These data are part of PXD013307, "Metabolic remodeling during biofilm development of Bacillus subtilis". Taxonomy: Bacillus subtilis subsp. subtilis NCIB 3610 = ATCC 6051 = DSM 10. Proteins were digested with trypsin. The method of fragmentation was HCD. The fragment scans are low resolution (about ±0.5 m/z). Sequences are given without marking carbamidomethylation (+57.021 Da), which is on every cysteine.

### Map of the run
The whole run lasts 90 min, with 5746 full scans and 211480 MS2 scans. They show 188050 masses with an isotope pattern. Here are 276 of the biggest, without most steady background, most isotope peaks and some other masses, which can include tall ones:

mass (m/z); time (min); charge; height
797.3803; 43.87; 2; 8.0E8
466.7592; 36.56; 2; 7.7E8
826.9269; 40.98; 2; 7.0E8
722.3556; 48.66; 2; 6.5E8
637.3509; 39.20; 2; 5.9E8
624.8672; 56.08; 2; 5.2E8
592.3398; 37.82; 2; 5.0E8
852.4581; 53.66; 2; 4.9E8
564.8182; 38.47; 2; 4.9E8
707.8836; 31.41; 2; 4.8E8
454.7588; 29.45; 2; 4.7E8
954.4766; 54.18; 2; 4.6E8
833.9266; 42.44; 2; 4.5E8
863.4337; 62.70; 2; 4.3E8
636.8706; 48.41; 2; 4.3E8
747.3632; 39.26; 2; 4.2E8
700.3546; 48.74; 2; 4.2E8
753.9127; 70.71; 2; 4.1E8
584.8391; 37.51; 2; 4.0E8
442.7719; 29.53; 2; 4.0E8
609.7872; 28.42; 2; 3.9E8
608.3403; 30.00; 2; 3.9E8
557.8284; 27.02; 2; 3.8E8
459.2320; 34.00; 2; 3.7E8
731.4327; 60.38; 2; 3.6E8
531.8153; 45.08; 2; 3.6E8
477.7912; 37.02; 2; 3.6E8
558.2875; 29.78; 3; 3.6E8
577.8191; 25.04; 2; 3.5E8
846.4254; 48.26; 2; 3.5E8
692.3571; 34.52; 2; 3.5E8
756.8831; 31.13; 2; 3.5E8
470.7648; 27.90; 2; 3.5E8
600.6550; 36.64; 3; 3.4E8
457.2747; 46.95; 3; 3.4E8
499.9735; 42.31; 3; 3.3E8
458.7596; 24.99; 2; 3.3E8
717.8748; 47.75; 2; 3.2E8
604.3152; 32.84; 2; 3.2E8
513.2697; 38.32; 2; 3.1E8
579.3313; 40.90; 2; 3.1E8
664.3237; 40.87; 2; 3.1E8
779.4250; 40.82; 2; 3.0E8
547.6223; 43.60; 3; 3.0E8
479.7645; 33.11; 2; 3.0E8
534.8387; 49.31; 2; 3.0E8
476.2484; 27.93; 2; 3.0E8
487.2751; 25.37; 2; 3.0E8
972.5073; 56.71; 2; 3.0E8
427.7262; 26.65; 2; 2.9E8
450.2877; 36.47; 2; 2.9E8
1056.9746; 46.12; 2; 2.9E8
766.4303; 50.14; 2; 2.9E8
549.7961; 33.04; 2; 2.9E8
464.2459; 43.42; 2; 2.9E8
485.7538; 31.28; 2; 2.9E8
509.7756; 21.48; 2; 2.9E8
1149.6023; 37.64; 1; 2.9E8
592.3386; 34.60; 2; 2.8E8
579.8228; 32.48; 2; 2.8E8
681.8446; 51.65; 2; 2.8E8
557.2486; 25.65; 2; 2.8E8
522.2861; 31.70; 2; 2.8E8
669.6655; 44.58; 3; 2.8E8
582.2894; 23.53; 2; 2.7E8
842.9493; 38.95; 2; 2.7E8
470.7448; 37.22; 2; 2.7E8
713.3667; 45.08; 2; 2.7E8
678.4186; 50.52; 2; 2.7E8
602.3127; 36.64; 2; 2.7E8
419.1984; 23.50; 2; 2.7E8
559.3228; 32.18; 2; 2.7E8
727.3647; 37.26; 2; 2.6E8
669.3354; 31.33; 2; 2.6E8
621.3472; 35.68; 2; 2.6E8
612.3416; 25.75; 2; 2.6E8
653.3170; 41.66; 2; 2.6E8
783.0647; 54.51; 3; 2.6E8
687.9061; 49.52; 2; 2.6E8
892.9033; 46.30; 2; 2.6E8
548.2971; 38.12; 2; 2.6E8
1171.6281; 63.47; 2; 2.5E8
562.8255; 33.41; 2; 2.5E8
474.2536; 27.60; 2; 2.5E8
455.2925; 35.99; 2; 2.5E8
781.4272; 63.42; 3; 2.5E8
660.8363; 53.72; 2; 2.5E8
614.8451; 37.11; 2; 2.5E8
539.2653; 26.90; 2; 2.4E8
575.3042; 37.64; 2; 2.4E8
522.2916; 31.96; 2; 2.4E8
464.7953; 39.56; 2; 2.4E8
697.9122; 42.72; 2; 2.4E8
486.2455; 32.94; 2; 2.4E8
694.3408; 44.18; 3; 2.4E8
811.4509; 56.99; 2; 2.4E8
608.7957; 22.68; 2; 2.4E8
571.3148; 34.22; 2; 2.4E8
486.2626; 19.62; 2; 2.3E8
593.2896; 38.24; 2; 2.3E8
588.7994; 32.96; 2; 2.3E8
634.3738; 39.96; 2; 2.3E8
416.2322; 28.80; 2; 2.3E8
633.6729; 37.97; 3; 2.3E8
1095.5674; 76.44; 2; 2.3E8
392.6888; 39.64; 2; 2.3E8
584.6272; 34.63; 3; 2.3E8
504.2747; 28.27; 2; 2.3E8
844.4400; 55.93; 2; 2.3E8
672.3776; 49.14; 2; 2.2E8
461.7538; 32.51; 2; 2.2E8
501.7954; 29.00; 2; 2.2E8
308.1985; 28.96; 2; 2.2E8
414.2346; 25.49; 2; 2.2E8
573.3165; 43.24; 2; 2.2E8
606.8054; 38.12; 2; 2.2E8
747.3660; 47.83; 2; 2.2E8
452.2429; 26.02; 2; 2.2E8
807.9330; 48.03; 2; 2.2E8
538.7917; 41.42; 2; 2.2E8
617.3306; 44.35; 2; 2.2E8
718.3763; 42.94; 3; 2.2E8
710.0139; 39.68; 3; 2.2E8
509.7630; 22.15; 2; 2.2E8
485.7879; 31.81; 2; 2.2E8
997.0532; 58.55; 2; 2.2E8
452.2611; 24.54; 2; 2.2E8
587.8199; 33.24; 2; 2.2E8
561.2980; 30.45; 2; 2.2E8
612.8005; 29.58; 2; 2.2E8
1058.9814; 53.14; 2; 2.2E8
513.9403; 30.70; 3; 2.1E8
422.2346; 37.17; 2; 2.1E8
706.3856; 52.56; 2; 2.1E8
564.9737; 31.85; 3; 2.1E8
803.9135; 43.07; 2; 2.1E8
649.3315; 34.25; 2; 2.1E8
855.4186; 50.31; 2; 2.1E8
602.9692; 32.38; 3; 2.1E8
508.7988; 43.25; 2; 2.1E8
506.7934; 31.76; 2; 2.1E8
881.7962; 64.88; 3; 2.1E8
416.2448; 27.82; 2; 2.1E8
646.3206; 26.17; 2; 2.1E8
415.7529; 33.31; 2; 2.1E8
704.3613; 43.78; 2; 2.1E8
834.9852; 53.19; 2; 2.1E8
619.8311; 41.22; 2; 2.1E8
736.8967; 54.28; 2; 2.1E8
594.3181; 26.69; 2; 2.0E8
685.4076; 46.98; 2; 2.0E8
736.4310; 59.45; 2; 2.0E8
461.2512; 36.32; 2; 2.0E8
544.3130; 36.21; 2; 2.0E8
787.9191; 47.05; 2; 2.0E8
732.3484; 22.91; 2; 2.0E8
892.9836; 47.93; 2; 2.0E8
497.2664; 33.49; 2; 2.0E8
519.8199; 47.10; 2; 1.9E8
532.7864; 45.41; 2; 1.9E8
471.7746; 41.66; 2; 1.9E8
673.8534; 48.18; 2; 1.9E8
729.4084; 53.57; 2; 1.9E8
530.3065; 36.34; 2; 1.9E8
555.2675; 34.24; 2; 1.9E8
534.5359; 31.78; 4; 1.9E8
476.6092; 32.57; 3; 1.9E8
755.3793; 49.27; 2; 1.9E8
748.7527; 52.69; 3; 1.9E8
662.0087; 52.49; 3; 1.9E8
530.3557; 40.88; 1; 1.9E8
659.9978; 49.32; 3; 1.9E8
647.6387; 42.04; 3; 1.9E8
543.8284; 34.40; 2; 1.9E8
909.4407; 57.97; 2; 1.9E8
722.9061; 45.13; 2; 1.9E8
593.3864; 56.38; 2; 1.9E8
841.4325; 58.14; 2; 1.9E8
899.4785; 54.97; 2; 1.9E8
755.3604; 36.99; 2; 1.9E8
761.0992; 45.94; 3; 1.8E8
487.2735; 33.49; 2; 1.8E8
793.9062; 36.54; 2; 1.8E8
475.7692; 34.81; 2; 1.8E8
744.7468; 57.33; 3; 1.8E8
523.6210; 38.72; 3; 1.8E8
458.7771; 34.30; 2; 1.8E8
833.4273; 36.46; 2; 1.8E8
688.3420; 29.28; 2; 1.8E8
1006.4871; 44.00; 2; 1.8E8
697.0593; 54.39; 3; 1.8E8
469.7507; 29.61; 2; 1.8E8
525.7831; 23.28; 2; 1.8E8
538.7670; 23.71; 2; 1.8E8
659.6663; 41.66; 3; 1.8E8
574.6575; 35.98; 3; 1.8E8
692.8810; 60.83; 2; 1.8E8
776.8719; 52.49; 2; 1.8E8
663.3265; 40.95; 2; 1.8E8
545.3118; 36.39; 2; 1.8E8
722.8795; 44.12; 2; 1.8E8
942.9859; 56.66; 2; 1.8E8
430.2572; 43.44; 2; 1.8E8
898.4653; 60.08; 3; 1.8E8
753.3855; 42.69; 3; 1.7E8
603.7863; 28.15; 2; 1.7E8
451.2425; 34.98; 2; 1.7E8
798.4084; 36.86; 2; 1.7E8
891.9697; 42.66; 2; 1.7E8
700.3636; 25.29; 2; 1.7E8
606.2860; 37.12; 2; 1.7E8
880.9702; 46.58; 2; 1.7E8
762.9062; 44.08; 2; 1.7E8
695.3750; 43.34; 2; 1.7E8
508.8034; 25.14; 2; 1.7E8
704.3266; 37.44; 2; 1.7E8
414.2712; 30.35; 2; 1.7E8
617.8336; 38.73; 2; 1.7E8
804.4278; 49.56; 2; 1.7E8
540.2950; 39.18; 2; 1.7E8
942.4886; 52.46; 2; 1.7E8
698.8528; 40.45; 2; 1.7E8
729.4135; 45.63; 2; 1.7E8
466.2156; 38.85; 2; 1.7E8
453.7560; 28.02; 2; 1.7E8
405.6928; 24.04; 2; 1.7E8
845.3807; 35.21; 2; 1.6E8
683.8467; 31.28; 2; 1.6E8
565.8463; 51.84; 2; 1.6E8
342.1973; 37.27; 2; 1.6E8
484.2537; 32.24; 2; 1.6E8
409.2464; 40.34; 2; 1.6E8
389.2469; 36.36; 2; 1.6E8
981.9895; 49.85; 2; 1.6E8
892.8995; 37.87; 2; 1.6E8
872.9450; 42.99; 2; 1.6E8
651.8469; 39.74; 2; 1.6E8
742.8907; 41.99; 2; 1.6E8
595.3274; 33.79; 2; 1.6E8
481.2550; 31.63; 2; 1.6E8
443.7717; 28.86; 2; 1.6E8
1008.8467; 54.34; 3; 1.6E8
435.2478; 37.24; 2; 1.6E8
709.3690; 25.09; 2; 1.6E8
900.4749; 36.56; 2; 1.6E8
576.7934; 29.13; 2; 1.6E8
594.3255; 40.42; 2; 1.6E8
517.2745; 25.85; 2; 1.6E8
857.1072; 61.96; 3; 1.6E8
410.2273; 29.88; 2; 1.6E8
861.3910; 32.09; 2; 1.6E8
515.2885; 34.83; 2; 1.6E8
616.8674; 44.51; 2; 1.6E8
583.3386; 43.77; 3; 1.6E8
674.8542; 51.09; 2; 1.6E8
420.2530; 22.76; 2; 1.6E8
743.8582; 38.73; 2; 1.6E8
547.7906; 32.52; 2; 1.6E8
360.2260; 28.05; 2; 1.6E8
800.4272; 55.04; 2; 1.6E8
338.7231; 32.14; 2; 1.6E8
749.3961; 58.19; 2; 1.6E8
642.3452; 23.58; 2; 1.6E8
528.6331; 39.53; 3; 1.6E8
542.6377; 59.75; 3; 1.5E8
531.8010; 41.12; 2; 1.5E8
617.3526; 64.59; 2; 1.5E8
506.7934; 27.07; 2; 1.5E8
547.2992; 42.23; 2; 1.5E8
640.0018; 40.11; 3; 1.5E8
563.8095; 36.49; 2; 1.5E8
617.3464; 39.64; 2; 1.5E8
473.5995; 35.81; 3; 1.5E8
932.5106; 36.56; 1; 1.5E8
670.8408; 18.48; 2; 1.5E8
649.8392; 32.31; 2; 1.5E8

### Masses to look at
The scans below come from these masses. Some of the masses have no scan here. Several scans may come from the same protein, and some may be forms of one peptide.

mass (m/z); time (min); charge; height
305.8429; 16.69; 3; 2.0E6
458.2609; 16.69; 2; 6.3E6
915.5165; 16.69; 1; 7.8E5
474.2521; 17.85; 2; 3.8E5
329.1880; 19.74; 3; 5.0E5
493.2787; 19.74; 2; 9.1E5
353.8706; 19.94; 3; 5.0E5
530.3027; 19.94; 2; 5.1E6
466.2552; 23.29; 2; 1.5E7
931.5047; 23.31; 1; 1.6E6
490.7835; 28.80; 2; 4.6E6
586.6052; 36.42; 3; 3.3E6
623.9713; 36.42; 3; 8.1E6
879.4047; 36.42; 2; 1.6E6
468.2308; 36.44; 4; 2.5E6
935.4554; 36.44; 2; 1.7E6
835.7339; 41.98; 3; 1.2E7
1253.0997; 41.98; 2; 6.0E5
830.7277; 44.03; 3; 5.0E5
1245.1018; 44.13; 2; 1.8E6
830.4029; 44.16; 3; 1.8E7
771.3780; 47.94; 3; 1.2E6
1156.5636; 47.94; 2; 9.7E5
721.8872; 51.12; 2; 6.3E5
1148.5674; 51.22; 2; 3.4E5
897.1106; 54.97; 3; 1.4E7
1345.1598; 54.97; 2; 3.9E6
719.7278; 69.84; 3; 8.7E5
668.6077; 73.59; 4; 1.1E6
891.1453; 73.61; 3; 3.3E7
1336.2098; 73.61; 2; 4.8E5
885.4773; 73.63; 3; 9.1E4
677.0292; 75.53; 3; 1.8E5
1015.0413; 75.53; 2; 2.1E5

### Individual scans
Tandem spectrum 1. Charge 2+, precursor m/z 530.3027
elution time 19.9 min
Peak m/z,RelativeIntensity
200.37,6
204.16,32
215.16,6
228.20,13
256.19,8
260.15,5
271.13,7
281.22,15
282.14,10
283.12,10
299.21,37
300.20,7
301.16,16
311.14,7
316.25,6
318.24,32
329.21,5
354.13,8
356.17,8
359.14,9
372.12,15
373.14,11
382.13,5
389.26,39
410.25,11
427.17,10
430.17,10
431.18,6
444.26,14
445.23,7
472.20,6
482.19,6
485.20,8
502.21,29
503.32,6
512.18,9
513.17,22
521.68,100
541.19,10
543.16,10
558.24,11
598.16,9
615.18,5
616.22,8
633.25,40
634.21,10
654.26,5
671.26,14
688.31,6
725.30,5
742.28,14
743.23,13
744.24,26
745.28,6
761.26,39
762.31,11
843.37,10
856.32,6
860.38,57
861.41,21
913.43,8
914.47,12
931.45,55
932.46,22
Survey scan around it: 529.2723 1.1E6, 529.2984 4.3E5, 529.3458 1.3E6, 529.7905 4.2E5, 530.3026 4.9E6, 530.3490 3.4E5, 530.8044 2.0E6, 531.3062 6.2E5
Top hit: KAVQMLANGK (prob. 0.99)
Protein: Glycine betaine transport ATP-binding protein OpuAA (opuAA, P46920)
Peak annotations:
ion	m/z
y2+ +GK	204.16
y3+ +N	318.24
y4+ +A	389.26
y5+ +L	502.21
y6+ +M	633.25
y7+ +Q	761.26
y8+ +V	860.38
y9+ +A	931.45
b3+ +KAV	299.21
b4+ +Q	427.17
b5+ +M	558.24
b6+ +L	671.26
b7+ +A	742.28
b8+ +N	856.32
b9+ +G	913.43
y3-NH3+	301.16
y5-NH3+	485.20
y6-H2O+	615.18
y6-NH3+	616.22
y7-NH3+	744.24
y8-NH3+	843.37
y9-NH3+	914.47
b3-H2O+	281.22
b4-NH3+	410.25
b5-NH3+	541.19
b6-NH3+	654.26
b7-NH3+	725.30
a3+	271.13
precursor-H2O++	521.68
y5+ isotope	503.32
y6+ isotope	634.21
y7-NH3+ isotope	745.28
y7+ isotope	762.31
y8+ isotope	861.41
y9+ isotope	932.46

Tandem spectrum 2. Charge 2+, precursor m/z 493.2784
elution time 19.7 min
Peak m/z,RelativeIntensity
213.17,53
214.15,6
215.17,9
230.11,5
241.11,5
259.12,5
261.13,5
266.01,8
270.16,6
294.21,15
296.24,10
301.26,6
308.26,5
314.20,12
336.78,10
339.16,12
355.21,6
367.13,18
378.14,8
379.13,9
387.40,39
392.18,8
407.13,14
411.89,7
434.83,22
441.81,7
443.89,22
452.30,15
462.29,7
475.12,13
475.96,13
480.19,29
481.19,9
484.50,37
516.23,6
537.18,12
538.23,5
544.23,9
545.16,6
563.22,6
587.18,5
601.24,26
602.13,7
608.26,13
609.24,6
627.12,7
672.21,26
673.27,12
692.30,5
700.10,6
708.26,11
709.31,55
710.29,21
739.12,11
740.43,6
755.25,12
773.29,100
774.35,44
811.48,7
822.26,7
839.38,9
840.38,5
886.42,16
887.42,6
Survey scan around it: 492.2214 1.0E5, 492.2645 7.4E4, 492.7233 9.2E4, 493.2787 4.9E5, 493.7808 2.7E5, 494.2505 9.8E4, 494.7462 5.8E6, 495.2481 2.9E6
Top hit: VLTAGHIM[Oxidation]K (prob. 0.99)
Protein: Glycine betaine transport ATP-binding protein OpuAA (opuAA, P46920)
Peak annotations:
ion	m/z
y2+ +M[Oxidation]K	294.21
y3+ +I	407.13
y4+ +H	544.23
y5+ +G	601.24
y5++	301.26
y6+ +A	672.21
y6++	336.78
y7+ +T	773.29
y7++	387.40
y8+ +L	886.42
y8++	443.89
b2+ +VL	213.17
b3+ +T	314.20
b7+	692.30
b8+ +M[Oxidation]	839.38
b4-H2O+	367.13
a8+	811.48
precursor-H2O++	484.50
y5+ isotope	602.13
y6+ isotope	673.27
y7+ isotope	774.35
b8+ isotope	840.38
y8+ isotope	887.42

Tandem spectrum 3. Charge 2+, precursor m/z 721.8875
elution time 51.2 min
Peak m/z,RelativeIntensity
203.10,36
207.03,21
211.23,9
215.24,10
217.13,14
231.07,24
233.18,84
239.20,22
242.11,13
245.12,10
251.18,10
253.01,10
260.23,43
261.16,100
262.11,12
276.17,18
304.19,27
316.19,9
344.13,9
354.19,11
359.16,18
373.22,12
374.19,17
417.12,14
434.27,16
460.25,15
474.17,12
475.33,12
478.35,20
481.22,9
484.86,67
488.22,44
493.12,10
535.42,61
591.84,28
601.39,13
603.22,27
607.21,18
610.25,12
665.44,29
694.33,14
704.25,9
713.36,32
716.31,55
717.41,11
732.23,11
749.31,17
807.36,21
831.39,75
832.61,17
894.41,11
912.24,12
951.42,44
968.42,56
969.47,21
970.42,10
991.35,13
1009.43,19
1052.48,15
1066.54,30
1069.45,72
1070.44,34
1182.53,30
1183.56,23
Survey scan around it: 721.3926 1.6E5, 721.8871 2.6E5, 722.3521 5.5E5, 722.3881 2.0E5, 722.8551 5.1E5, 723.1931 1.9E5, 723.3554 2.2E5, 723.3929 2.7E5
Top hit: IFITHDLDEALR (prob. 0.99)
Protein: Glycine betaine transport ATP-binding protein OpuAA (opuAA, P46920)
Peak annotations:
ion	m/z
y3+ +ALR	359.16
y4+ +E	488.22
y5+ +D	603.22
y6+ +L	716.31
y7+ +D	831.39
y8+ +H	968.42
y8++	484.86
y9+ +T	1069.45
y9++	535.42
y10+ +I	1182.53
y10++	591.84
y11++ +F	665.44
b2+ +IF	261.16
b3+ +I	374.19
b4+ +T	475.33
b8++	478.35
y8-NH3+	951.42
y9-NH3+	1052.48
b9-H2O+	1066.54
a2+	233.18
precursor-H2O++	713.36
y6+ isotope	717.41
y8+ isotope	969.47
y9+ isotope	1070.44
y10+ isotope	1183.56

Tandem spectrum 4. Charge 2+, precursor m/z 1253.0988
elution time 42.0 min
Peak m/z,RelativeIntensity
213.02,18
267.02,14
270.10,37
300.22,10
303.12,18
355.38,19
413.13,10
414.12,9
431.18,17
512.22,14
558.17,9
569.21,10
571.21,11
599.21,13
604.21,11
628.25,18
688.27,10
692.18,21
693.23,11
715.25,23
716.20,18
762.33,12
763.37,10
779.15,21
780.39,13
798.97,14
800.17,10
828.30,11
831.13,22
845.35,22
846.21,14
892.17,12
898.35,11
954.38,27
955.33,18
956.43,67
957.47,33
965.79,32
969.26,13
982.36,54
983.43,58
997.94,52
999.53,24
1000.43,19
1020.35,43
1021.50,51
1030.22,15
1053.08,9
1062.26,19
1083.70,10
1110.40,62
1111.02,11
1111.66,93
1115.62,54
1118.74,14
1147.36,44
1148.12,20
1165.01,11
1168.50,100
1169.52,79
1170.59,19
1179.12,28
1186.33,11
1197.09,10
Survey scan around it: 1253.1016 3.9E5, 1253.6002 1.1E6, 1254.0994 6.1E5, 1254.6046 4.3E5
Top hit: LVGLEGFEHQYPDQLSGGM[Oxidation]QQR (prob. 0.99)
Protein: Glycine betaine transport ATP-binding protein OpuAA (opuAA, P46920)
Peak annotations:
ion	m/z
y2+ +QR	303.12
y3+ +Q	431.18
y6+ +GGM[Oxidation]	692.18
y7+ +S	779.15
y8+ +L	892.17
y9+ +Q	1020.35
y17++	997.94
y20++ +GLE	1147.36
b2+ +LV	213.02
b3+ +G	270.10
b5+ +LE	512.22
b6+ +G	569.21
b8+ +FE	845.35
b9+ +H	982.36
b10+ +Q	1110.40
y3-H2O+	413.13
a7+	688.27
a9+	954.38
y6+ isotope	693.23
b8+ isotope	846.21

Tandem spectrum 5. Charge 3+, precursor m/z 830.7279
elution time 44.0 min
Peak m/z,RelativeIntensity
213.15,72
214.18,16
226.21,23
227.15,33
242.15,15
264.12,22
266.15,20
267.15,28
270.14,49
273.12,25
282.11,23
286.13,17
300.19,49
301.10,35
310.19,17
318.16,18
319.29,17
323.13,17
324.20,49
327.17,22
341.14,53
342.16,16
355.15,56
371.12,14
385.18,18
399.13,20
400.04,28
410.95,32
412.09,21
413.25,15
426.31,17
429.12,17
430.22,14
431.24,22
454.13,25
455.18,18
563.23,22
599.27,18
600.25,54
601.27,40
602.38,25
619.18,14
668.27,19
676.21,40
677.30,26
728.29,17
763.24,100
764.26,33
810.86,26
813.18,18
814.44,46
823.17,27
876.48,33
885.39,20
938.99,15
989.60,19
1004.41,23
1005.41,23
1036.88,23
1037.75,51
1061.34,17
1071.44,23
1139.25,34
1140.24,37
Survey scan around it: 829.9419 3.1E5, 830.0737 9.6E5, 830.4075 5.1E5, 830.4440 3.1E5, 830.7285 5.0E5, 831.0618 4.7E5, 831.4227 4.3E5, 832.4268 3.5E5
Top hit: LVGLEGFEHQ[Deamidated]YPDQLSGGMQQR (prob. 0.40); alternatively LVGLEGFEHQYPDQ[Deamidated]LSGGMQQR (prob. 0.40); alternatively LVGLEGFEHQYPDQLSGGMQQR as its M+1 isotope (prob. 0.10)
Protein: Glycine betaine transport ATP-binding protein OpuAA (opuAA, P46920)
Peak annotations for the leading candidate:
ion	m/z
y3+ +QQR	431.24
y5+ +GM	619.18
y5++	310.19
y6+ +G	676.21
y7+ +S	763.24
y8+ +L	876.48
y9+ +Q	1004.41
y20++	1139.25
b2+ +LV	213.15
b3+ +G	270.14
y2-NH3+	286.13
a3+	242.15
y7+ isotope	764.26

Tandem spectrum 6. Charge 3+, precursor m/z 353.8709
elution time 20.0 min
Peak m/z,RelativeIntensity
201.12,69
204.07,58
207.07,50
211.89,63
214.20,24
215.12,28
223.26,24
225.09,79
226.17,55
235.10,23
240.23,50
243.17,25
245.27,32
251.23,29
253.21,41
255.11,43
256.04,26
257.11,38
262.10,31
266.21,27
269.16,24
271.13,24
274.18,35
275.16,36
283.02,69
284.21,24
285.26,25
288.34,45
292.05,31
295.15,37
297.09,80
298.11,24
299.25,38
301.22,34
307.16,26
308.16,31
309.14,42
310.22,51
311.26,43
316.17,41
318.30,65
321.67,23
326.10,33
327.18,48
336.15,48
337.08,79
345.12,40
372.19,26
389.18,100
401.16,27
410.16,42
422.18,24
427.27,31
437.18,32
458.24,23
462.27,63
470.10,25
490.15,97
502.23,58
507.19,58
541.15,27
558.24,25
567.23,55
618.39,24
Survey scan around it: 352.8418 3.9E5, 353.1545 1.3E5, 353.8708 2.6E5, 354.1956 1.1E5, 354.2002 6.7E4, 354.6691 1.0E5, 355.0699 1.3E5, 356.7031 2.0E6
Same neutral mass as scan 1, at another charge and at about the same time. The peaks in common include that scan's b3+, b4+, b5+, y2+, y3+, y4+ and y5+.
Top hit: KAVQMLANGK (prob. 0.95)
Protein: Glycine betaine transport ATP-binding protein OpuAA (opuAA, P46920)
Peak annotations:
ion	m/z
y2+ +GK	204.07
y3+ +N	318.30
y4+ +A	389.18
y5+ +L	502.23
b3+ +KAV	299.25
b4+ +Q	427.27
b4++	214.20
b5+ +M	558.24
b6++ +L	336.15

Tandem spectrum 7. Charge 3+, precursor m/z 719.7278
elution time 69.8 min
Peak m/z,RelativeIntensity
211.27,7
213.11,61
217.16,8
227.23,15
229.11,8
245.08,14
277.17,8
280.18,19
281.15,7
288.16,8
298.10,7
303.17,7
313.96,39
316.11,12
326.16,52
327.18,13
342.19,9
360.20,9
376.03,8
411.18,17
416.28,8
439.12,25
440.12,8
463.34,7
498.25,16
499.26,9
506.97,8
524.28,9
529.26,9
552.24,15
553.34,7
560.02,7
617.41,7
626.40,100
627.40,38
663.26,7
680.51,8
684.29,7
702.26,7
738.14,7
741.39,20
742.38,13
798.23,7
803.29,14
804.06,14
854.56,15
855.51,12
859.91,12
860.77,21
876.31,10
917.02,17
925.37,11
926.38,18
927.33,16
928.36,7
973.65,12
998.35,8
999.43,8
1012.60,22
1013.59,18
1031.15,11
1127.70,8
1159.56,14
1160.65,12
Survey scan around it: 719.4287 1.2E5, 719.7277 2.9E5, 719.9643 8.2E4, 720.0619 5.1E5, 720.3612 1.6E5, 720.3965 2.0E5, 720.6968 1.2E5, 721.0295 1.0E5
Top hit: PDILLMDEAFSALDPLIRK (prob. 0.99)
Protein: Glycine betaine transport ATP-binding protein OpuAA (opuAA, P46920)
Peak annotations:
ion	m/z
y2+ +RK	303.17
y3+ +I	416.28
y4+ +L	529.26
y5+ +P	626.40
y5++	313.96
y6+ +D	741.39
y7+ +L	854.56
y8+ +A	925.37
y8++	463.34
y9+ +S	1012.60
y9++	506.97
y10+ +F	1159.56
y12++ +EA	680.51
y13++ +D	738.14
y14++ +M	803.29
y15++ +L	859.91
b2+ +PD	213.11
b3+ +I	326.16
b4+ +L	439.12
b5+ +L	552.24
b7+ +MD	798.23
b9+ +EA	998.35
a3+	298.10
a5+	524.28
y11+++ or a4+	411.18
b4+ isotope	440.12
y5+ isotope	627.40
y9+ isotope	1013.59
y10+ isotope	1160.65

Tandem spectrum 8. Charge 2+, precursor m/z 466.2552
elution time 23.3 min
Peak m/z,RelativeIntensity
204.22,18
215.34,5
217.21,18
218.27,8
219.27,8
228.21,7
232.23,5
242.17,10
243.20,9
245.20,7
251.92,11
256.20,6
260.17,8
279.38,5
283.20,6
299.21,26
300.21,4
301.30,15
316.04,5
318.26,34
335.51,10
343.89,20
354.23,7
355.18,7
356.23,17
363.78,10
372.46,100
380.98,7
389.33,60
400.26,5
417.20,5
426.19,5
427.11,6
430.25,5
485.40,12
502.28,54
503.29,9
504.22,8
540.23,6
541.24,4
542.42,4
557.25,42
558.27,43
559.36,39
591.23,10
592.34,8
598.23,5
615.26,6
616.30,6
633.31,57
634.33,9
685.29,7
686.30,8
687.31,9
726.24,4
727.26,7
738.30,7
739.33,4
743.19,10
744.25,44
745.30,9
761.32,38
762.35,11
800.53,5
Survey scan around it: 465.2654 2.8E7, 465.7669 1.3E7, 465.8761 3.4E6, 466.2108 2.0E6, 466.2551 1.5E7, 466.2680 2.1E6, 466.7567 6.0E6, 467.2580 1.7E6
Compared with scan 1, this peptide measures about 128.09 Da lighter. Shared peaks include that scan's y2+, y3+, y4+, y5+, y6+ and y7+. Shifted by that mass: that scan's b4+ to 299.21 (b3+ here), b5+ to 430.25 (b4+ here).
Top hit: AVQMLANGK (prob. 0.99)
Protein: Glycine betaine transport ATP-binding protein OpuAA (opuAA, P46920)
Peak annotations:
ion	m/z
y2+ +GK	204.22
y3+ +N	318.26
y4+ +A	389.33
y5+ +L	502.28
y5++	251.92
y6+ +M	633.31
y7+ +Q	761.32
b3+ +AVQ	299.21
b4+ +M	430.25
y5-NH3+	485.40
y5+ isotope	503.29
y6+ isotope	634.33
y7+ isotope	762.35

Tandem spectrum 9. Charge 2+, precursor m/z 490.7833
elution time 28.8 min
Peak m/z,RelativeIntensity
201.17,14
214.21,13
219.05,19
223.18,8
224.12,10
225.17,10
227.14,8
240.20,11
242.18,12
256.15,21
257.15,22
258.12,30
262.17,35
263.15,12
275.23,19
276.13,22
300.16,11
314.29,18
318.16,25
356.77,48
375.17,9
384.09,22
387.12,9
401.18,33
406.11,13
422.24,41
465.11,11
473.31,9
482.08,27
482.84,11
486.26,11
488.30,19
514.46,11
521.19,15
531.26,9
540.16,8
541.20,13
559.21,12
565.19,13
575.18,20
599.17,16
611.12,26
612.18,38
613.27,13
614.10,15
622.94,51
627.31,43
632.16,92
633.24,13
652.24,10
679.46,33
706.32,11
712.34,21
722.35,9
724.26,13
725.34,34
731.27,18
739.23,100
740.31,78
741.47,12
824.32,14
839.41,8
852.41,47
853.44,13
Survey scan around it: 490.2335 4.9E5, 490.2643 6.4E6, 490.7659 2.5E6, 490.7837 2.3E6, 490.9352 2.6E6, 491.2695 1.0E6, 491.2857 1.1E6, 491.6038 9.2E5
Top hit: KISMVFQK (prob. 0.99)
Protein: Glycine betaine transport ATP-binding protein OpuAA (opuAA, P46920)
Peak annotations:
ion	m/z
y2+ +QK	275.23
y3+ +F	422.24
y4+ +V	521.19
y5+ +M	652.24
y6+ +S	739.23
y7+ +I	852.41
b2+ +KI	242.18
b5+ +SMV	559.21
b6+ +F	706.32
y2-H2O+	257.15
y2-NH3+	258.12
b2-H2O+	224.12
b2-NH3+	225.17
a2+	214.21
y7+ isotope	853.44

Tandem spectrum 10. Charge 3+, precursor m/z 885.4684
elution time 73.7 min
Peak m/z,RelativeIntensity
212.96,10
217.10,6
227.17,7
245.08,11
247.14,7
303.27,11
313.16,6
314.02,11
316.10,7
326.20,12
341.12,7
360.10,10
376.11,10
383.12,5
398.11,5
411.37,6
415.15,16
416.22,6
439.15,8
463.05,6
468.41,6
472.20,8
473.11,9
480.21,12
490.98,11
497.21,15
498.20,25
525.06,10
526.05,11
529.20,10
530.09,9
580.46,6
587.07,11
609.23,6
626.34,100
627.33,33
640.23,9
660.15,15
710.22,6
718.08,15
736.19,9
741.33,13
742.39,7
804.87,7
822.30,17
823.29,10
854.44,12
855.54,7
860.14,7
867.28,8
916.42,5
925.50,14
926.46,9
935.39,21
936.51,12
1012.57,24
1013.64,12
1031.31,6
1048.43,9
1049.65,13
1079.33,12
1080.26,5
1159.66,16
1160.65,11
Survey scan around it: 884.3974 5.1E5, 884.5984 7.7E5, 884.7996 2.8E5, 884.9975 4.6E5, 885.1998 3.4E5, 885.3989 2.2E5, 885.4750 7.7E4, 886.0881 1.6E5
Against scan 7, this peptide measures about 497.22 Da heavier. The peaks in common include scan 7's y4+, y5+, y6+, y7+, y8+, y9+, y10+ and y15++. Shifted by that mass: that scan's b2+ to 710.22 (b7+ here), b5+ to 1049.65 (b10+ here).
Top hit: ALTN[Ammonia-loss]DPDILLMDEAFSALDPLIRK (prob. 0.70)
Protein: Glycine betaine transport ATP-binding protein OpuAA (opuAA, P46920), if the peptide is right
Peak annotations:
ion	m/z
y2+ +RK	303.27
y4+ +LI	529.20
y5+ +P	626.34
y6+ +D	741.33
y7+ +L	854.44
y8+ +A	925.50
y9+ +S	1012.57
y10+ +F	1159.66
y10++	580.46
y15++	860.14
y16++ +L	916.42
y19++ +PDI	1079.33
b4+	383.12
b5+ +D	498.20
b7+ +PD	710.22
b10+ +ILL	1049.65
b15++	822.30
b5-H2O+	480.21
y5+ isotope	627.33
y6+ isotope	742.39
y7+ isotope	855.54
y8+ isotope	926.46
y9+ isotope	1013.64
y10+ isotope	1160.65

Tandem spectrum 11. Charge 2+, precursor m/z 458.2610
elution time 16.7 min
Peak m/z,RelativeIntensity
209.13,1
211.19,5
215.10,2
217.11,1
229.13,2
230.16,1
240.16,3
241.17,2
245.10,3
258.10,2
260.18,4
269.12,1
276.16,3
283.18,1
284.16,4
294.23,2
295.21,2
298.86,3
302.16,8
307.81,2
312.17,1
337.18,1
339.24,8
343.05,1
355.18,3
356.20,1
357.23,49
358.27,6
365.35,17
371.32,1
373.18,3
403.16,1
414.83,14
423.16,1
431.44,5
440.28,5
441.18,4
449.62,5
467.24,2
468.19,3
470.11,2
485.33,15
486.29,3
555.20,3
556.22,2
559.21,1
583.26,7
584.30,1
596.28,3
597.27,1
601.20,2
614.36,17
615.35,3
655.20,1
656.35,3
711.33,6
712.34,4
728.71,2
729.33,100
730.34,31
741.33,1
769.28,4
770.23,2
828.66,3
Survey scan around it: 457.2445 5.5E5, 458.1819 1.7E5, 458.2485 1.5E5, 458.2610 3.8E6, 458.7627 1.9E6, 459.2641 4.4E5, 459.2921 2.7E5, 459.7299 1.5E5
Top hit: SVDEKPIK (prob. 0.99)
Protein: Glycine betaine transport ATP-binding protein OpuAA (opuAA, P46920)
Peak annotations:
ion	m/z
y2+ +IK	260.18
y3+ +P	357.23
y4+ +K	485.33
y5+ +E	614.36
y5++	307.81
y6+ +D	729.33
y6++	365.35
y7++ +V	414.83
b3+ +SVD	302.16
b6+ +EKP	656.35
y3-H2O+	339.24
y5-H2O+	596.28
y6-H2O+	711.33
b3-H2O+	284.16
y3+ isotope	358.27
y4+ isotope	486.29
y5-H2O+ isotope	597.27
y5+ isotope	615.35
y6+ isotope	730.34

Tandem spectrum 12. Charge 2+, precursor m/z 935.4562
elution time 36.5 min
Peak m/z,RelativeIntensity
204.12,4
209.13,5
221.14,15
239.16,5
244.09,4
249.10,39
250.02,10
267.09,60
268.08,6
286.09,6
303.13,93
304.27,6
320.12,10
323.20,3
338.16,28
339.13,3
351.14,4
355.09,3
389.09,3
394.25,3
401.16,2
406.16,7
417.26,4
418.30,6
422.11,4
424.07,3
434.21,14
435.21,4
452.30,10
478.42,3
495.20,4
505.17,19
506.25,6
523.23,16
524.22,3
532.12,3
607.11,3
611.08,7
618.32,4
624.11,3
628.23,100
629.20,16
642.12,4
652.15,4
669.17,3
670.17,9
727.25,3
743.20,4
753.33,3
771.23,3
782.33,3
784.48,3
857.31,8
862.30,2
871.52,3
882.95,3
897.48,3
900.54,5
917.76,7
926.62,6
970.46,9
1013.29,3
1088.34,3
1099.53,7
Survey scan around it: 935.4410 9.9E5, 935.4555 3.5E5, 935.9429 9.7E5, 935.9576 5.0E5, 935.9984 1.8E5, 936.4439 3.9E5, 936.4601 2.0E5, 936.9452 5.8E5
Top hit: KDMQDELLDLHDNVGK (prob. 0.99)
Protein: Glycine betaine transport ATP-binding protein OpuAA (opuAA, P46920)
Peak annotations:
ion	m/z
y2+ +GK	204.12
y3+ +V	303.13
y4+ +N	417.26
y7+ +LHD	782.33
y8+ +D	897.48
b2+ +KD	244.09
b5+ +MQD	618.32
b11++	670.17
y3-NH3+	286.09

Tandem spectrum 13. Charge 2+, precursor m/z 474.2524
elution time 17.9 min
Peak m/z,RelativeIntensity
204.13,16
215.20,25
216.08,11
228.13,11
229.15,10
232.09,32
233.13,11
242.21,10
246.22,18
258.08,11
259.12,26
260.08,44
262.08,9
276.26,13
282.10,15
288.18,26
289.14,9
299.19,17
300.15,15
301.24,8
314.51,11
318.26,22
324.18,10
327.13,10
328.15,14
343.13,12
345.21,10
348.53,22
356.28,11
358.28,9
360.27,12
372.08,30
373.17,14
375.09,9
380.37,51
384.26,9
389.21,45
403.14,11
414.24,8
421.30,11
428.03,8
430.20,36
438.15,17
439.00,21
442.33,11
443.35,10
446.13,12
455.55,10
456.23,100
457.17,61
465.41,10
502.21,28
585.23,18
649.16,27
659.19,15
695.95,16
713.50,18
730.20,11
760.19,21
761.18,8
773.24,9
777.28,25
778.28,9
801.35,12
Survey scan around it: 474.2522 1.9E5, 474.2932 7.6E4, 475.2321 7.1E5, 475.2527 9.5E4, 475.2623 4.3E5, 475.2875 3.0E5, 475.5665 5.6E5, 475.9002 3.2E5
Against scan 8, this peptide measures about 15.99 Da heavier. Recurring here: scan 8's b3+, y2+, y3+, y4+ and y5+. Moved by the same mass: scan 8's b4+ to 446.13, y6+ to 649.16, y7+ to 777.28.
Top hit: AVQM[Oxidation]LANGK (prob. 0.99)
Protein: Glycine betaine transport ATP-binding protein OpuAA (opuAA, P46920)
Peak annotations:
ion	m/z
y2+ +GK	204.13
y3+ +N	318.26
y4+ +A	389.21
y5+ +L	502.21
y6+ +M[Oxidation]	649.16
y7+ +Q	777.28
b3+ +AVQ	299.19
b4+ +M[Oxidation]	446.13
b8+	801.35
b3-NH3+	282.10
precursor-H2O++	465.41
y7+ isotope	778.28

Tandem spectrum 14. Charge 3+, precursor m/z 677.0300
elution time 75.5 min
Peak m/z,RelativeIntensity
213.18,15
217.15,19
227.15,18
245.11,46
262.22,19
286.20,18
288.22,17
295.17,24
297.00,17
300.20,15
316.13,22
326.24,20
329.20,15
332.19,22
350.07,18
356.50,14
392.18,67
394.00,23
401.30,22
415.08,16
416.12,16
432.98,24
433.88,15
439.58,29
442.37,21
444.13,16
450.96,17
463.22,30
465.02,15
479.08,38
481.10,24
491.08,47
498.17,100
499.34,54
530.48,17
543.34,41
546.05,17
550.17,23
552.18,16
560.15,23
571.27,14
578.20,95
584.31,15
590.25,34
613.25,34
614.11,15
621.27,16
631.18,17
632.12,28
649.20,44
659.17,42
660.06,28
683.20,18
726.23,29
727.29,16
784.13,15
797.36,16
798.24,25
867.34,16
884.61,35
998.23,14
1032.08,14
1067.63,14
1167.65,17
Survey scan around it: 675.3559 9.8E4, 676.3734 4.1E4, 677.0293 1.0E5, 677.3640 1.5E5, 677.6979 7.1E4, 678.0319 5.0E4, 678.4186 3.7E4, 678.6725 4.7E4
Against scan 7, the neutral mass is about 128.09 Da lighter. Recurring here: scan 7's b3+, b5+, b7+ and b9+. Shifted by that mass: scan 7's y3+ to 288.22 (y2+ here), y4+ to 401.30 (y3+ here), y5+ to 498.17 (y4+ here), y6+ to 613.25 (y5+ here), y7+ to 726.23 (y6+ here).
Top hit: PDILLMDEAFSALDPLIR (prob. 0.99)
Protein: Glycine betaine transport ATP-binding protein OpuAA (opuAA, P46920)
Peak annotations:
ion	m/z
y2+ +IR	288.22
y3+ +L	401.30
y4+ +P	498.17
y5+ +D	613.25
y6+ +L	726.23
y7+ +A	797.36
y8+ +S	884.61
b3+ +PDI	326.24
b5+ +LL	552.18
b6+ +M	683.20
b7+ +D	798.24
b9+ +EA	998.23
y4-NH3+	481.10
y8-NH3+	867.34
y5+ isotope	614.11
y6+ isotope	727.29

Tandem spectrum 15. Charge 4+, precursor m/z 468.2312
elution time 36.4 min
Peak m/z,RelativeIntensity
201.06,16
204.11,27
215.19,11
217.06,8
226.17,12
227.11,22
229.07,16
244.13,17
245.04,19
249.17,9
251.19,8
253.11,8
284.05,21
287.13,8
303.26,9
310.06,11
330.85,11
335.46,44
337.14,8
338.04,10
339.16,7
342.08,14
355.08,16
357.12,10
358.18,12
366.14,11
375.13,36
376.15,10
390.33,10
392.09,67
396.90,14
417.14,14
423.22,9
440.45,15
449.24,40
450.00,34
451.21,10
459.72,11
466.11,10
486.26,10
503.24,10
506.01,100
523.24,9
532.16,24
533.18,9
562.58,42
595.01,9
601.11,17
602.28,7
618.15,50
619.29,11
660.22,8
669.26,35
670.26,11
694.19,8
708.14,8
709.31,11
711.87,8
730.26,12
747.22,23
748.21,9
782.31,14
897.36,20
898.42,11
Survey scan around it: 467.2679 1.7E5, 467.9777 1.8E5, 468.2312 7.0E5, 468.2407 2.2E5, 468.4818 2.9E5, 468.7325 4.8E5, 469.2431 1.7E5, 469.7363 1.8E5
Same neutral mass as scan 12, at another charge and at about the same time. The peaks in common include that scan's b2+, b5+, y2+, y3+, y4+, y7+ and y8+.
Top hit: KDMQDELLDLHDNVGK (prob. 0.99)
Protein: Glycine betaine transport ATP-binding protein OpuAA (opuAA, P46920)
Peak annotations:
ion	m/z
y2+ +GK	204.11
y3+ +V	303.26
y4+ +N	417.14
y5+ +D	532.16
y6+ +H	669.26
y7+ +L	782.31
y8+ +D	897.36
y8++	449.24
y9++ +L	506.01
y10++ +L	562.58
b2+ +KD	244.13
b3+ +M	375.13
b4+ +Q	503.24
b5+ +D	618.15
b6+ +E	747.22
b3-H2O+	357.12
b5-NH3+ or b10++	601.11
b3+ isotope	376.15
y5+ isotope	533.18
b5+ isotope	619.29
y6+ isotope	670.26
y8+ isotope	898.42

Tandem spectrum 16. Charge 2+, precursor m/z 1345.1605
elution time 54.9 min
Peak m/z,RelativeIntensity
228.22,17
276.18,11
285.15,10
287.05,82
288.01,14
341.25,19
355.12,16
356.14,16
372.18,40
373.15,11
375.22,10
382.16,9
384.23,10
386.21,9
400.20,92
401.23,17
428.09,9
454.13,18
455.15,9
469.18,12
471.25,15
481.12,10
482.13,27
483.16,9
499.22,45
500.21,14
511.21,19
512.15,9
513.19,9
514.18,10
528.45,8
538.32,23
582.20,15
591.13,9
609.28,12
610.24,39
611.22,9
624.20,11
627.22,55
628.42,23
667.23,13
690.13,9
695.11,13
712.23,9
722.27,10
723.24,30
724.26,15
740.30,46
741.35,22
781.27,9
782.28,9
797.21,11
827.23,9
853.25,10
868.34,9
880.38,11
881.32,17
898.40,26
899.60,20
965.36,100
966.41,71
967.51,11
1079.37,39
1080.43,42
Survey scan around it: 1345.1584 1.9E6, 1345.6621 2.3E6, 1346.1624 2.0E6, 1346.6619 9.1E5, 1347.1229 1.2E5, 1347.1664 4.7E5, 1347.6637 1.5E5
Top hit: DGNIVQIGTPEEILMNPSNEYVEK (prob. 0.99)
Protein: Glycine betaine transport ATP-binding protein OpuAA (opuAA, P46920)
Peak annotations:
ion	m/z
y2+ +EK	276.18
y3+ +V	375.22
y4+ +Y	538.32
y5+ +E	667.23
y6+ +N	781.27
y7+ +S	868.34
y8+ +P	965.36
y9+ +N	1079.37
b3+ +DGN	287.05
b4+ +I	400.20
b5+ +V	499.22
b6+ +Q	627.22
b7+ +I	740.30
b8+ +G	797.21
b9+ +T	898.40
b4-H2O+	382.16
b5-H2O+	481.12
b5-NH3+	482.13
b6-H2O+	609.28
b6-NH3+	610.24
b7-H2O+	722.27
b7-NH3+	723.24
b9-H2O+	880.38
b9-NH3+	881.32
a4+	372.18
a5+	471.25
b4+ isotope	401.23
b5-NH3+ isotope	483.16
b5+ isotope	500.21
b6-NH3+ isotope	611.22
b6+ isotope	628.42
b7-NH3+ isotope	724.26
b7+ isotope	741.35
y8+ isotope	966.41

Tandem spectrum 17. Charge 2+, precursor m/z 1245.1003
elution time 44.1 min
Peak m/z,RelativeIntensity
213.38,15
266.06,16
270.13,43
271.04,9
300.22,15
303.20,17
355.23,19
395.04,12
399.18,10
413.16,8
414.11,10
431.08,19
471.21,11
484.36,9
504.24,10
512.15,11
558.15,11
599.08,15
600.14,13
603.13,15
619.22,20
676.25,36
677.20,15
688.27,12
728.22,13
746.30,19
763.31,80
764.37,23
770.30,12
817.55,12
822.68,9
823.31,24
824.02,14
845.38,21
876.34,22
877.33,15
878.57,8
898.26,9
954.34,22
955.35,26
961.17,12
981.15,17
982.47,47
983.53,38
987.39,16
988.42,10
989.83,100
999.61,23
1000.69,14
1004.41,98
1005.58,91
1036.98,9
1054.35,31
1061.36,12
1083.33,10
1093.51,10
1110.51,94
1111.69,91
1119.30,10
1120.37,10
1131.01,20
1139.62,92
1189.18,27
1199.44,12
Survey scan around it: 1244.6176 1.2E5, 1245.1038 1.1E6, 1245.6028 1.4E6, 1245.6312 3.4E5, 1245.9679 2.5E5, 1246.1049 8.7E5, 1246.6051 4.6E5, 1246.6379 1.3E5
Relative to scan 4, this peptide measures about 16.00 Da lighter. The peaks in common include that scan's b3+, b5+, b8+, b9+, b10+, y2+ and y3+. Shifted by that mass, divided by the ion's charge: that scan's y6+ to 676.25, y7+ to 763.31, y8+ to 876.34, y9+ to 1004.41, y17++ to 989.83.
Top hit: LVGLEGFEHQYPDQLSGGMQQR (prob. 0.99)
Protein: Glycine betaine transport ATP-binding protein OpuAA (opuAA, P46920)
Peak annotations:
ion	m/z
y2+ +QR	303.20
y3+ +Q	431.08
y5+ +GM	619.22
y6+ +G	676.25
y7+ +S	763.31
y8+ +L	876.34
y9+ +Q	1004.41
y16++	961.17
y17++ +G	989.83
y18++ +E	1054.35
b3+ +LVG	270.13
b5+ +LE	512.15
b8+ +GFE	845.38
b9+ +H	982.47
b10+ +Q	1110.51
y3-H2O+	413.16
y3-NH3+	414.11
y7-NH3+	746.30
y9-NH3+	987.39
b10-NH3+	1093.51
a4+	355.23
a7+	688.27
y6+ isotope	677.20
y7+ isotope	764.37
y8+ isotope	877.33
y9-NH3+ isotope	988.42

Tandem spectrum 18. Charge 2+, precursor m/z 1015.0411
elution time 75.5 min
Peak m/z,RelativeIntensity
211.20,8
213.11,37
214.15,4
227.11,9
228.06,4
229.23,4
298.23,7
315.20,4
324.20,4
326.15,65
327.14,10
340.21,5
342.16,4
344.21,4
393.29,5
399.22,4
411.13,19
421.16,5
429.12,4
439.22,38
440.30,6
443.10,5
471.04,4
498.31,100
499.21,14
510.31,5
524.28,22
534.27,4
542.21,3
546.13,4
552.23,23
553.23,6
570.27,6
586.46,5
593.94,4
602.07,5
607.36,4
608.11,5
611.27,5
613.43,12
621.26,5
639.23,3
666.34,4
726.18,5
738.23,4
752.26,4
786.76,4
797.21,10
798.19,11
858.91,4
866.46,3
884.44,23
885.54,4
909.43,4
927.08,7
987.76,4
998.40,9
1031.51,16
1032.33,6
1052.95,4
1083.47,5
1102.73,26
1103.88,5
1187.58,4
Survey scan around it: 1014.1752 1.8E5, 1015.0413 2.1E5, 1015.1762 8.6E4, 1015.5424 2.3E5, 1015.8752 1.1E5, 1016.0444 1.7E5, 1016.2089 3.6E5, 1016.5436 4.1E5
The same neutral mass as scan 14, in a different charge state and at about the same time. The peaks in common include scan 14's b5+, b7+, b9+, y4+, y5+, y6+, y7+ and y8+.
Top hit: PDILLMDEAFSALDPLIR (prob. 0.99)
Protein: Glycine betaine transport ATP-binding protein OpuAA (opuAA, P46920)
Peak annotations:
ion	m/z
y4+	498.31
y5+ +D	613.43
y6+ +L	726.18
y7+ +A	797.21
y8+ +S	884.44
y9+ +F	1031.51
y10+ +A	1102.73
b2+ +PD	213.11
b3+ +I	326.15
b4+ +L	439.22
b5+ +L	552.23
b7+ +MD	798.19
b9+ +EA	998.40
y8-H2O+	866.46
b4-H2O+	421.16
b5-H2O+	534.27
b8-H2O+	909.43
a3+	298.23
a4+	411.13
a5+	524.28
b4+ isotope	440.30
y4+ isotope	499.21
b5+ isotope	553.23
y8+ isotope	885.54
y9+ isotope	1032.33
y10+ isotope	1103.88

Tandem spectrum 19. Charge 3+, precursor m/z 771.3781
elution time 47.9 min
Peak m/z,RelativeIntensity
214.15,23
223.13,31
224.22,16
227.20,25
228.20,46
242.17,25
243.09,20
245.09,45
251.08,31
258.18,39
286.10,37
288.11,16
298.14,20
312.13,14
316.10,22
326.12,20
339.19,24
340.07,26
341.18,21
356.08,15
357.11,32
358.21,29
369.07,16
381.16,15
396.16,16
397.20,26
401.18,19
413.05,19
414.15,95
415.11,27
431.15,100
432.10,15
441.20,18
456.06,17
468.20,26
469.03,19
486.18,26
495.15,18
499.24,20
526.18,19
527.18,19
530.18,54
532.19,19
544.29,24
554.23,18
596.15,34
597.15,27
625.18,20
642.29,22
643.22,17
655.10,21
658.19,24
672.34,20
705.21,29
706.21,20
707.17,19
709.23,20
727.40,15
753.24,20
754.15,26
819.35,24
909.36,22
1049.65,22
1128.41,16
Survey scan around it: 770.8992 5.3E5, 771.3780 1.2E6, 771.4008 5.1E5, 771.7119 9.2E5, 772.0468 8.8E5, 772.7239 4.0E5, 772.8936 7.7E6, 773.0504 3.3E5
Top hit: LIEPTAGNIYIDGDMITNM[Oxidation]SK (prob. 0.90)
Protein: Glycine betaine transport ATP-binding protein OpuAA (opuAA, P46920)
Peak annotations:
ion	m/z
y3+ +M[Oxidation]SK	381.16
y4+ +N	495.15
y5+ +T	596.15
y6+ +I	709.23
b2+ +LI	227.20
b3+ +E	356.08
b5+ +PT	554.23
b6+ +A	625.18
b9+ or b17++	909.36

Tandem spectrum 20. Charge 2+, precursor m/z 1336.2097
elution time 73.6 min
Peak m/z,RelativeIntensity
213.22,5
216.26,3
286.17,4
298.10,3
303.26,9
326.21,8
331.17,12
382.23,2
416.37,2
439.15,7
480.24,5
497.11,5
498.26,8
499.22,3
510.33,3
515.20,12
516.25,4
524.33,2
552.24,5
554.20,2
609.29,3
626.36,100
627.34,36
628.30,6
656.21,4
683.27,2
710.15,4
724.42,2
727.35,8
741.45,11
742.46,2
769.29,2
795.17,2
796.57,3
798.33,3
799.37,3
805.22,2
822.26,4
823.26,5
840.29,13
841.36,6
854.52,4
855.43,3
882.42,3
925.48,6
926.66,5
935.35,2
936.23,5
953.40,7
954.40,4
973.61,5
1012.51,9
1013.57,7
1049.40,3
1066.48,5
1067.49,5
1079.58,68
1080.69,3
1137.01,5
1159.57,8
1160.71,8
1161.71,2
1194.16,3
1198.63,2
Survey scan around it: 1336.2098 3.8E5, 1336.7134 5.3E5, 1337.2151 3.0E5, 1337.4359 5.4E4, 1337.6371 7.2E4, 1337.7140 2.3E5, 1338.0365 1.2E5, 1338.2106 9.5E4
Compared with scan 7, this peptide measures about 514.24 Da heavier. Shared peaks include scan 7's y2+, y5+, y6+, y7+, y9+ and y10+. Shifted by that mass: that scan's b2+ to 727.35 (b7+ here), b3+ to 840.29 (b8+ here), b4+ to 953.40 (b9+ here), b5+ to 1066.48 (b10+ here).
Top hit: ALTNDPDILLMDEAFSALDPLIRK (prob. 0.99)
Protein: Glycine betaine transport ATP-binding protein OpuAA (opuAA, P46920)
Peak annotations:
ion	m/z
y2+ +RK	303.26
y5+ +PLI	626.36
y6+ +D	741.45
y7+ +L	854.52
y9+ +SA	1012.51
y10+ +F	1159.57
y19++	1079.58
b5+	515.20
b7+ +PD	727.35
b8+ +I	840.29
b9+ +L	953.40
b10+ +L	1066.48
y5-NH3+	609.29
y6-NH3+	724.42
b4-H2O+	382.23
b5-H2O+	497.11
b5-NH3+	498.26
b7-NH3+	710.15
b8-H2O+	822.26
b8-NH3+	823.26
b9-H2O+	935.35
b10-NH3+	1049.40
b5-NH3+ isotope	499.22
b5+ isotope	516.25
y5+ isotope	627.34
y6+ isotope	742.46
b8+ isotope	841.36
y7+ isotope	855.43
b9+ isotope	954.40
y9+ isotope	1013.57

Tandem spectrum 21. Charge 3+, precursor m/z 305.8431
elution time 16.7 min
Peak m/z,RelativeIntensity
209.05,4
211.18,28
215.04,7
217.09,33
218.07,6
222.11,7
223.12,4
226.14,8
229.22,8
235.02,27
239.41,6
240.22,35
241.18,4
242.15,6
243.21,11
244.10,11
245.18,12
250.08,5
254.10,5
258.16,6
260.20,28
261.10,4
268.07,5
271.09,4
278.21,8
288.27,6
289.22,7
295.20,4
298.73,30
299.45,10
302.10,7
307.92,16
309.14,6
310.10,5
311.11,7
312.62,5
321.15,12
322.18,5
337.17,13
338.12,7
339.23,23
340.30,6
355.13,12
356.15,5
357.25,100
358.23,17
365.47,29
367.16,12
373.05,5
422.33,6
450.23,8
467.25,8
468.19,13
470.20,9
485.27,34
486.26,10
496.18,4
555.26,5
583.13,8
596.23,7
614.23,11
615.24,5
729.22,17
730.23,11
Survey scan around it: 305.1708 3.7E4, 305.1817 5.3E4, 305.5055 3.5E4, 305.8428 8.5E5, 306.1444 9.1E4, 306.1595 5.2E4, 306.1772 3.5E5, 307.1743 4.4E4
Same neutral mass as scan 11, at another charge and at about the same time. Shared peaks include that scan's b3+, y2+, y3+, y4+, y5+, y5++, y6+ and y6++.
Top hit: SVDEKPIK (prob. 0.98)
Protein: Glycine betaine transport ATP-binding protein OpuAA (opuAA, P46920)
Peak annotations:
ion	m/z
y2+ +IK	260.20
y3+ +P	357.25
y4+ +K	485.27
y5+ +E	614.23
y5++	307.92
y6+ +D	729.22
y6++	365.47
b3+ +SVD	302.10
y3-H2O+	339.23
y5-H2O++	298.73
y4++ or y2-NH3+	243.21
y3+ isotope	358.23
y4+ isotope	486.26
y5+ isotope	615.24

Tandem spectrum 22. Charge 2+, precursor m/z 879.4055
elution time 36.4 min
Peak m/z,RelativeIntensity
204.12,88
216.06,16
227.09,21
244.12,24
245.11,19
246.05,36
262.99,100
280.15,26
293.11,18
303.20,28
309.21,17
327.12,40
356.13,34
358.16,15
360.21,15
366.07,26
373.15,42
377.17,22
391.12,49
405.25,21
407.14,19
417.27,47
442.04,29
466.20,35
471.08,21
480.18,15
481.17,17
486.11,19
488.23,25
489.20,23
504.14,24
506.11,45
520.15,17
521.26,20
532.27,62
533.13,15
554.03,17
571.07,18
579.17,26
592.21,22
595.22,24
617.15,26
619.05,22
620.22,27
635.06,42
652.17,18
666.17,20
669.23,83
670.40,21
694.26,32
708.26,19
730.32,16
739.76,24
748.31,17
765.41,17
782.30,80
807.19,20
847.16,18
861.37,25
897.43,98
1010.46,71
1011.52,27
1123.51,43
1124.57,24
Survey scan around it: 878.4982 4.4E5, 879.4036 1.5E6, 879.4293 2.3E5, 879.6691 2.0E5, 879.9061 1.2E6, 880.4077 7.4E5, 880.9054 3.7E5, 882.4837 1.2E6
Compared with scan 15, this peptide measures about 112.10 Da lighter. The peaks in common include that scan's y2+, y3+, y4+, y5+, y6+, y7+ and y8+. Moved by the same mass: scan 15's b3+ to 262.99 (b2+ here), b4+ to 391.12 (b3+ here), b5+ to 506.11 (b4+ here), b6+ to 635.06 (b5+ here).
Top hit: DM[Oxidation]QDELLDLHDNVGK (prob. 0.99)
Protein: Glycine betaine transport ATP-binding protein OpuAA (opuAA, P46920)
Peak annotations:
ion	m/z
y2+ +GK	204.12
y3+ +V	303.20
y4+ +N	417.27
y5+ +D	532.27
y6+ +H	669.23
y7+ +L	782.30
y8+ +D	897.43
y9+ +L	1010.46
y10+ +L	1123.51
b2+ +DM[Oxidation]	262.99
b3+ +Q	391.12
b4+ +D	506.11
b5+ +E	635.06
b7+ +LL	861.37
b3-H2O+	373.15
b5-H2O+	617.15
b6-H2O+	730.32
b6+ or y13++	748.31
y5+ isotope	533.13
y6+ isotope	670.40
y9+ isotope	1011.52
y10+ isotope	1124.57

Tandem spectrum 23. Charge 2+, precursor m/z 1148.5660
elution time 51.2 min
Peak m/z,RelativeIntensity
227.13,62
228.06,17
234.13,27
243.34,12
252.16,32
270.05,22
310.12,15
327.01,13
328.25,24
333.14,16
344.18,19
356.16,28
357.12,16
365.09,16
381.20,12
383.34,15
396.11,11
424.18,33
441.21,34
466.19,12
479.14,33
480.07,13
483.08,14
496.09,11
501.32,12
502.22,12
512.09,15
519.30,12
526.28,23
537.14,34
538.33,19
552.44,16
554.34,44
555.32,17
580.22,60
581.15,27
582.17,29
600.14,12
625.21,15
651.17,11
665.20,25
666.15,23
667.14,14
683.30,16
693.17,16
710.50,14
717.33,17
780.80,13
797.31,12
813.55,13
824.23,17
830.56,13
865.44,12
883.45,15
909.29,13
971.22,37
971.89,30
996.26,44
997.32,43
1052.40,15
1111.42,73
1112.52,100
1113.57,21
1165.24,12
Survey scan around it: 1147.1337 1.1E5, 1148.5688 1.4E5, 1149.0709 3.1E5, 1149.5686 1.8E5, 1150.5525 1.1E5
Against scan 19, the neutral mass is about 16.00 Da lighter. The peaks in common include that scan's b2+, b3+, b5+ and b6+. Shifted by that mass: scan 19's y3+ to 365.09, y4+ to 479.14, y5+ to 580.22, y6+ to 693.17.
Top hit: LIEPTAGNIYIDGDMITNMSK (prob. 0.99)
Protein: Glycine betaine transport ATP-binding protein OpuAA (opuAA, P46920)
Peak annotations:
ion	m/z
y2+ +SK	234.13
y3+ +M	365.09
y4+ +N	479.14
y5+ +T	580.22
y6+ +I	693.17
y7+ +M	824.23
y9+ +GD	996.26
y10+ +D	1111.42
y18++	971.22
b2+ +LI	227.13
b3+ +E	356.16
b5+ +PT	554.34
b6+ +A	625.21
a3+	328.25
a5+	526.28
y4+ isotope	480.07
b5+ isotope	555.32
y5+ isotope	581.15

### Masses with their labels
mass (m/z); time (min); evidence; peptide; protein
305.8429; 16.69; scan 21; SVDEKPIK; opuAA
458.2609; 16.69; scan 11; SVDEKPIK; opuAA
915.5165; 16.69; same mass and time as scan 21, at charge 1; SVDEKPIK; opuAA
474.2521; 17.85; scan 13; AVQM[Oxidation]LANGK; opuAA
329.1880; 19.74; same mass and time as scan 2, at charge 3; VLTAGHIM[Oxidation]K; opuAA
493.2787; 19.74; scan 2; VLTAGHIM[Oxidation]K; opuAA
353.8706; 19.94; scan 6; KAVQMLANGK; opuAA
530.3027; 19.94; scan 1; KAVQMLANGK; opuAA
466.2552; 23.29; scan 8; AVQMLANGK; opuAA
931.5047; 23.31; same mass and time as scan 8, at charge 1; AVQMLANGK; opuAA
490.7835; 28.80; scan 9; KISMVFQK; opuAA
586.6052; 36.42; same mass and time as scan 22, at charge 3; DM[Oxidation]QDELLDLHDNVGK; opuAA
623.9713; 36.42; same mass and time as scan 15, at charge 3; KDMQDELLDLHDNVGK; opuAA
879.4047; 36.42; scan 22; DM[Oxidation]QDELLDLHDNVGK; opuAA
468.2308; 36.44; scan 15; KDMQDELLDLHDNVGK; opuAA
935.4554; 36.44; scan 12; KDMQDELLDLHDNVGK; opuAA
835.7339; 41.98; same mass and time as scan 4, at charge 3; LVGLEGFEHQYPDQLSGGM[Oxidation]QQR; opuAA
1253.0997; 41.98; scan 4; LVGLEGFEHQYPDQLSGGM[Oxidation]QQR; opuAA
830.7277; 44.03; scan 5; LVGLEGFEHQ[Deamidated]YPDQLSGGMQQR (modification uncertain); opuAA
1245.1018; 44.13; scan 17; LVGLEGFEHQYPDQLSGGMQQR; opuAA
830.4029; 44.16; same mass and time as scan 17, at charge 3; LVGLEGFEHQYPDQLSGGMQQR; opuAA
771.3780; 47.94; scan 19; LIEPTAGNIYIDGDMITNM[Oxidation]SK; opuAA
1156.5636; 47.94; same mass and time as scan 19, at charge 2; LIEPTAGNIYIDGDMITNM[Oxidation]SK; opuAA
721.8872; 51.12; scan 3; IFITHDLDEALR; opuAA
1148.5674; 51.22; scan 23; LIEPTAGNIYIDGDMITNMSK; opuAA
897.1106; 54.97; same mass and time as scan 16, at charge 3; DGNIVQIGTPEEILMNPSNEYVEK; opuAA
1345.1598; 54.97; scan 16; DGNIVQIGTPEEILMNPSNEYVEK; opuAA
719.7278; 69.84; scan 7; PDILLMDEAFSALDPLIRK; opuAA
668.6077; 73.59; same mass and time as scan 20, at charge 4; ALTNDPDILLMDEAFSALDPLIRK; opuAA
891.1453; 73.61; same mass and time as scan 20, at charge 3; ALTNDPDILLMDEAFSALDPLIRK; opuAA
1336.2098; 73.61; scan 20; ALTNDPDILLMDEAFSALDPLIRK; opuAA
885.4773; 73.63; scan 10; ALTN[Ammonia-loss]DPDILLMDEAFSALDPLIRK (uncertain); opuAA, if the peptide is right
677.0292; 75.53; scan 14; PDILLMDEAFSALDPLIR; opuAA
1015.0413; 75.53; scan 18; PDILLMDEAFSALDPLIR; opuAA

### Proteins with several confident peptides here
- Scans 1, 2, 3, 4, 5, 6, 7, 8, 9, 11, 12, 13, 14, 15, 16, 17, 18, 19, 20, 21, 22 and 23: 14 peptides of Glycine betaine transport ATP-binding protein OpuAA (opuAA, P46920). These scans cover residues 2-9, 25-34, 82-102, 112-119, 156-177, 183-221, 224-235, 245-268 and 278-286 of its 418 residues. Scan 10 may belong here too.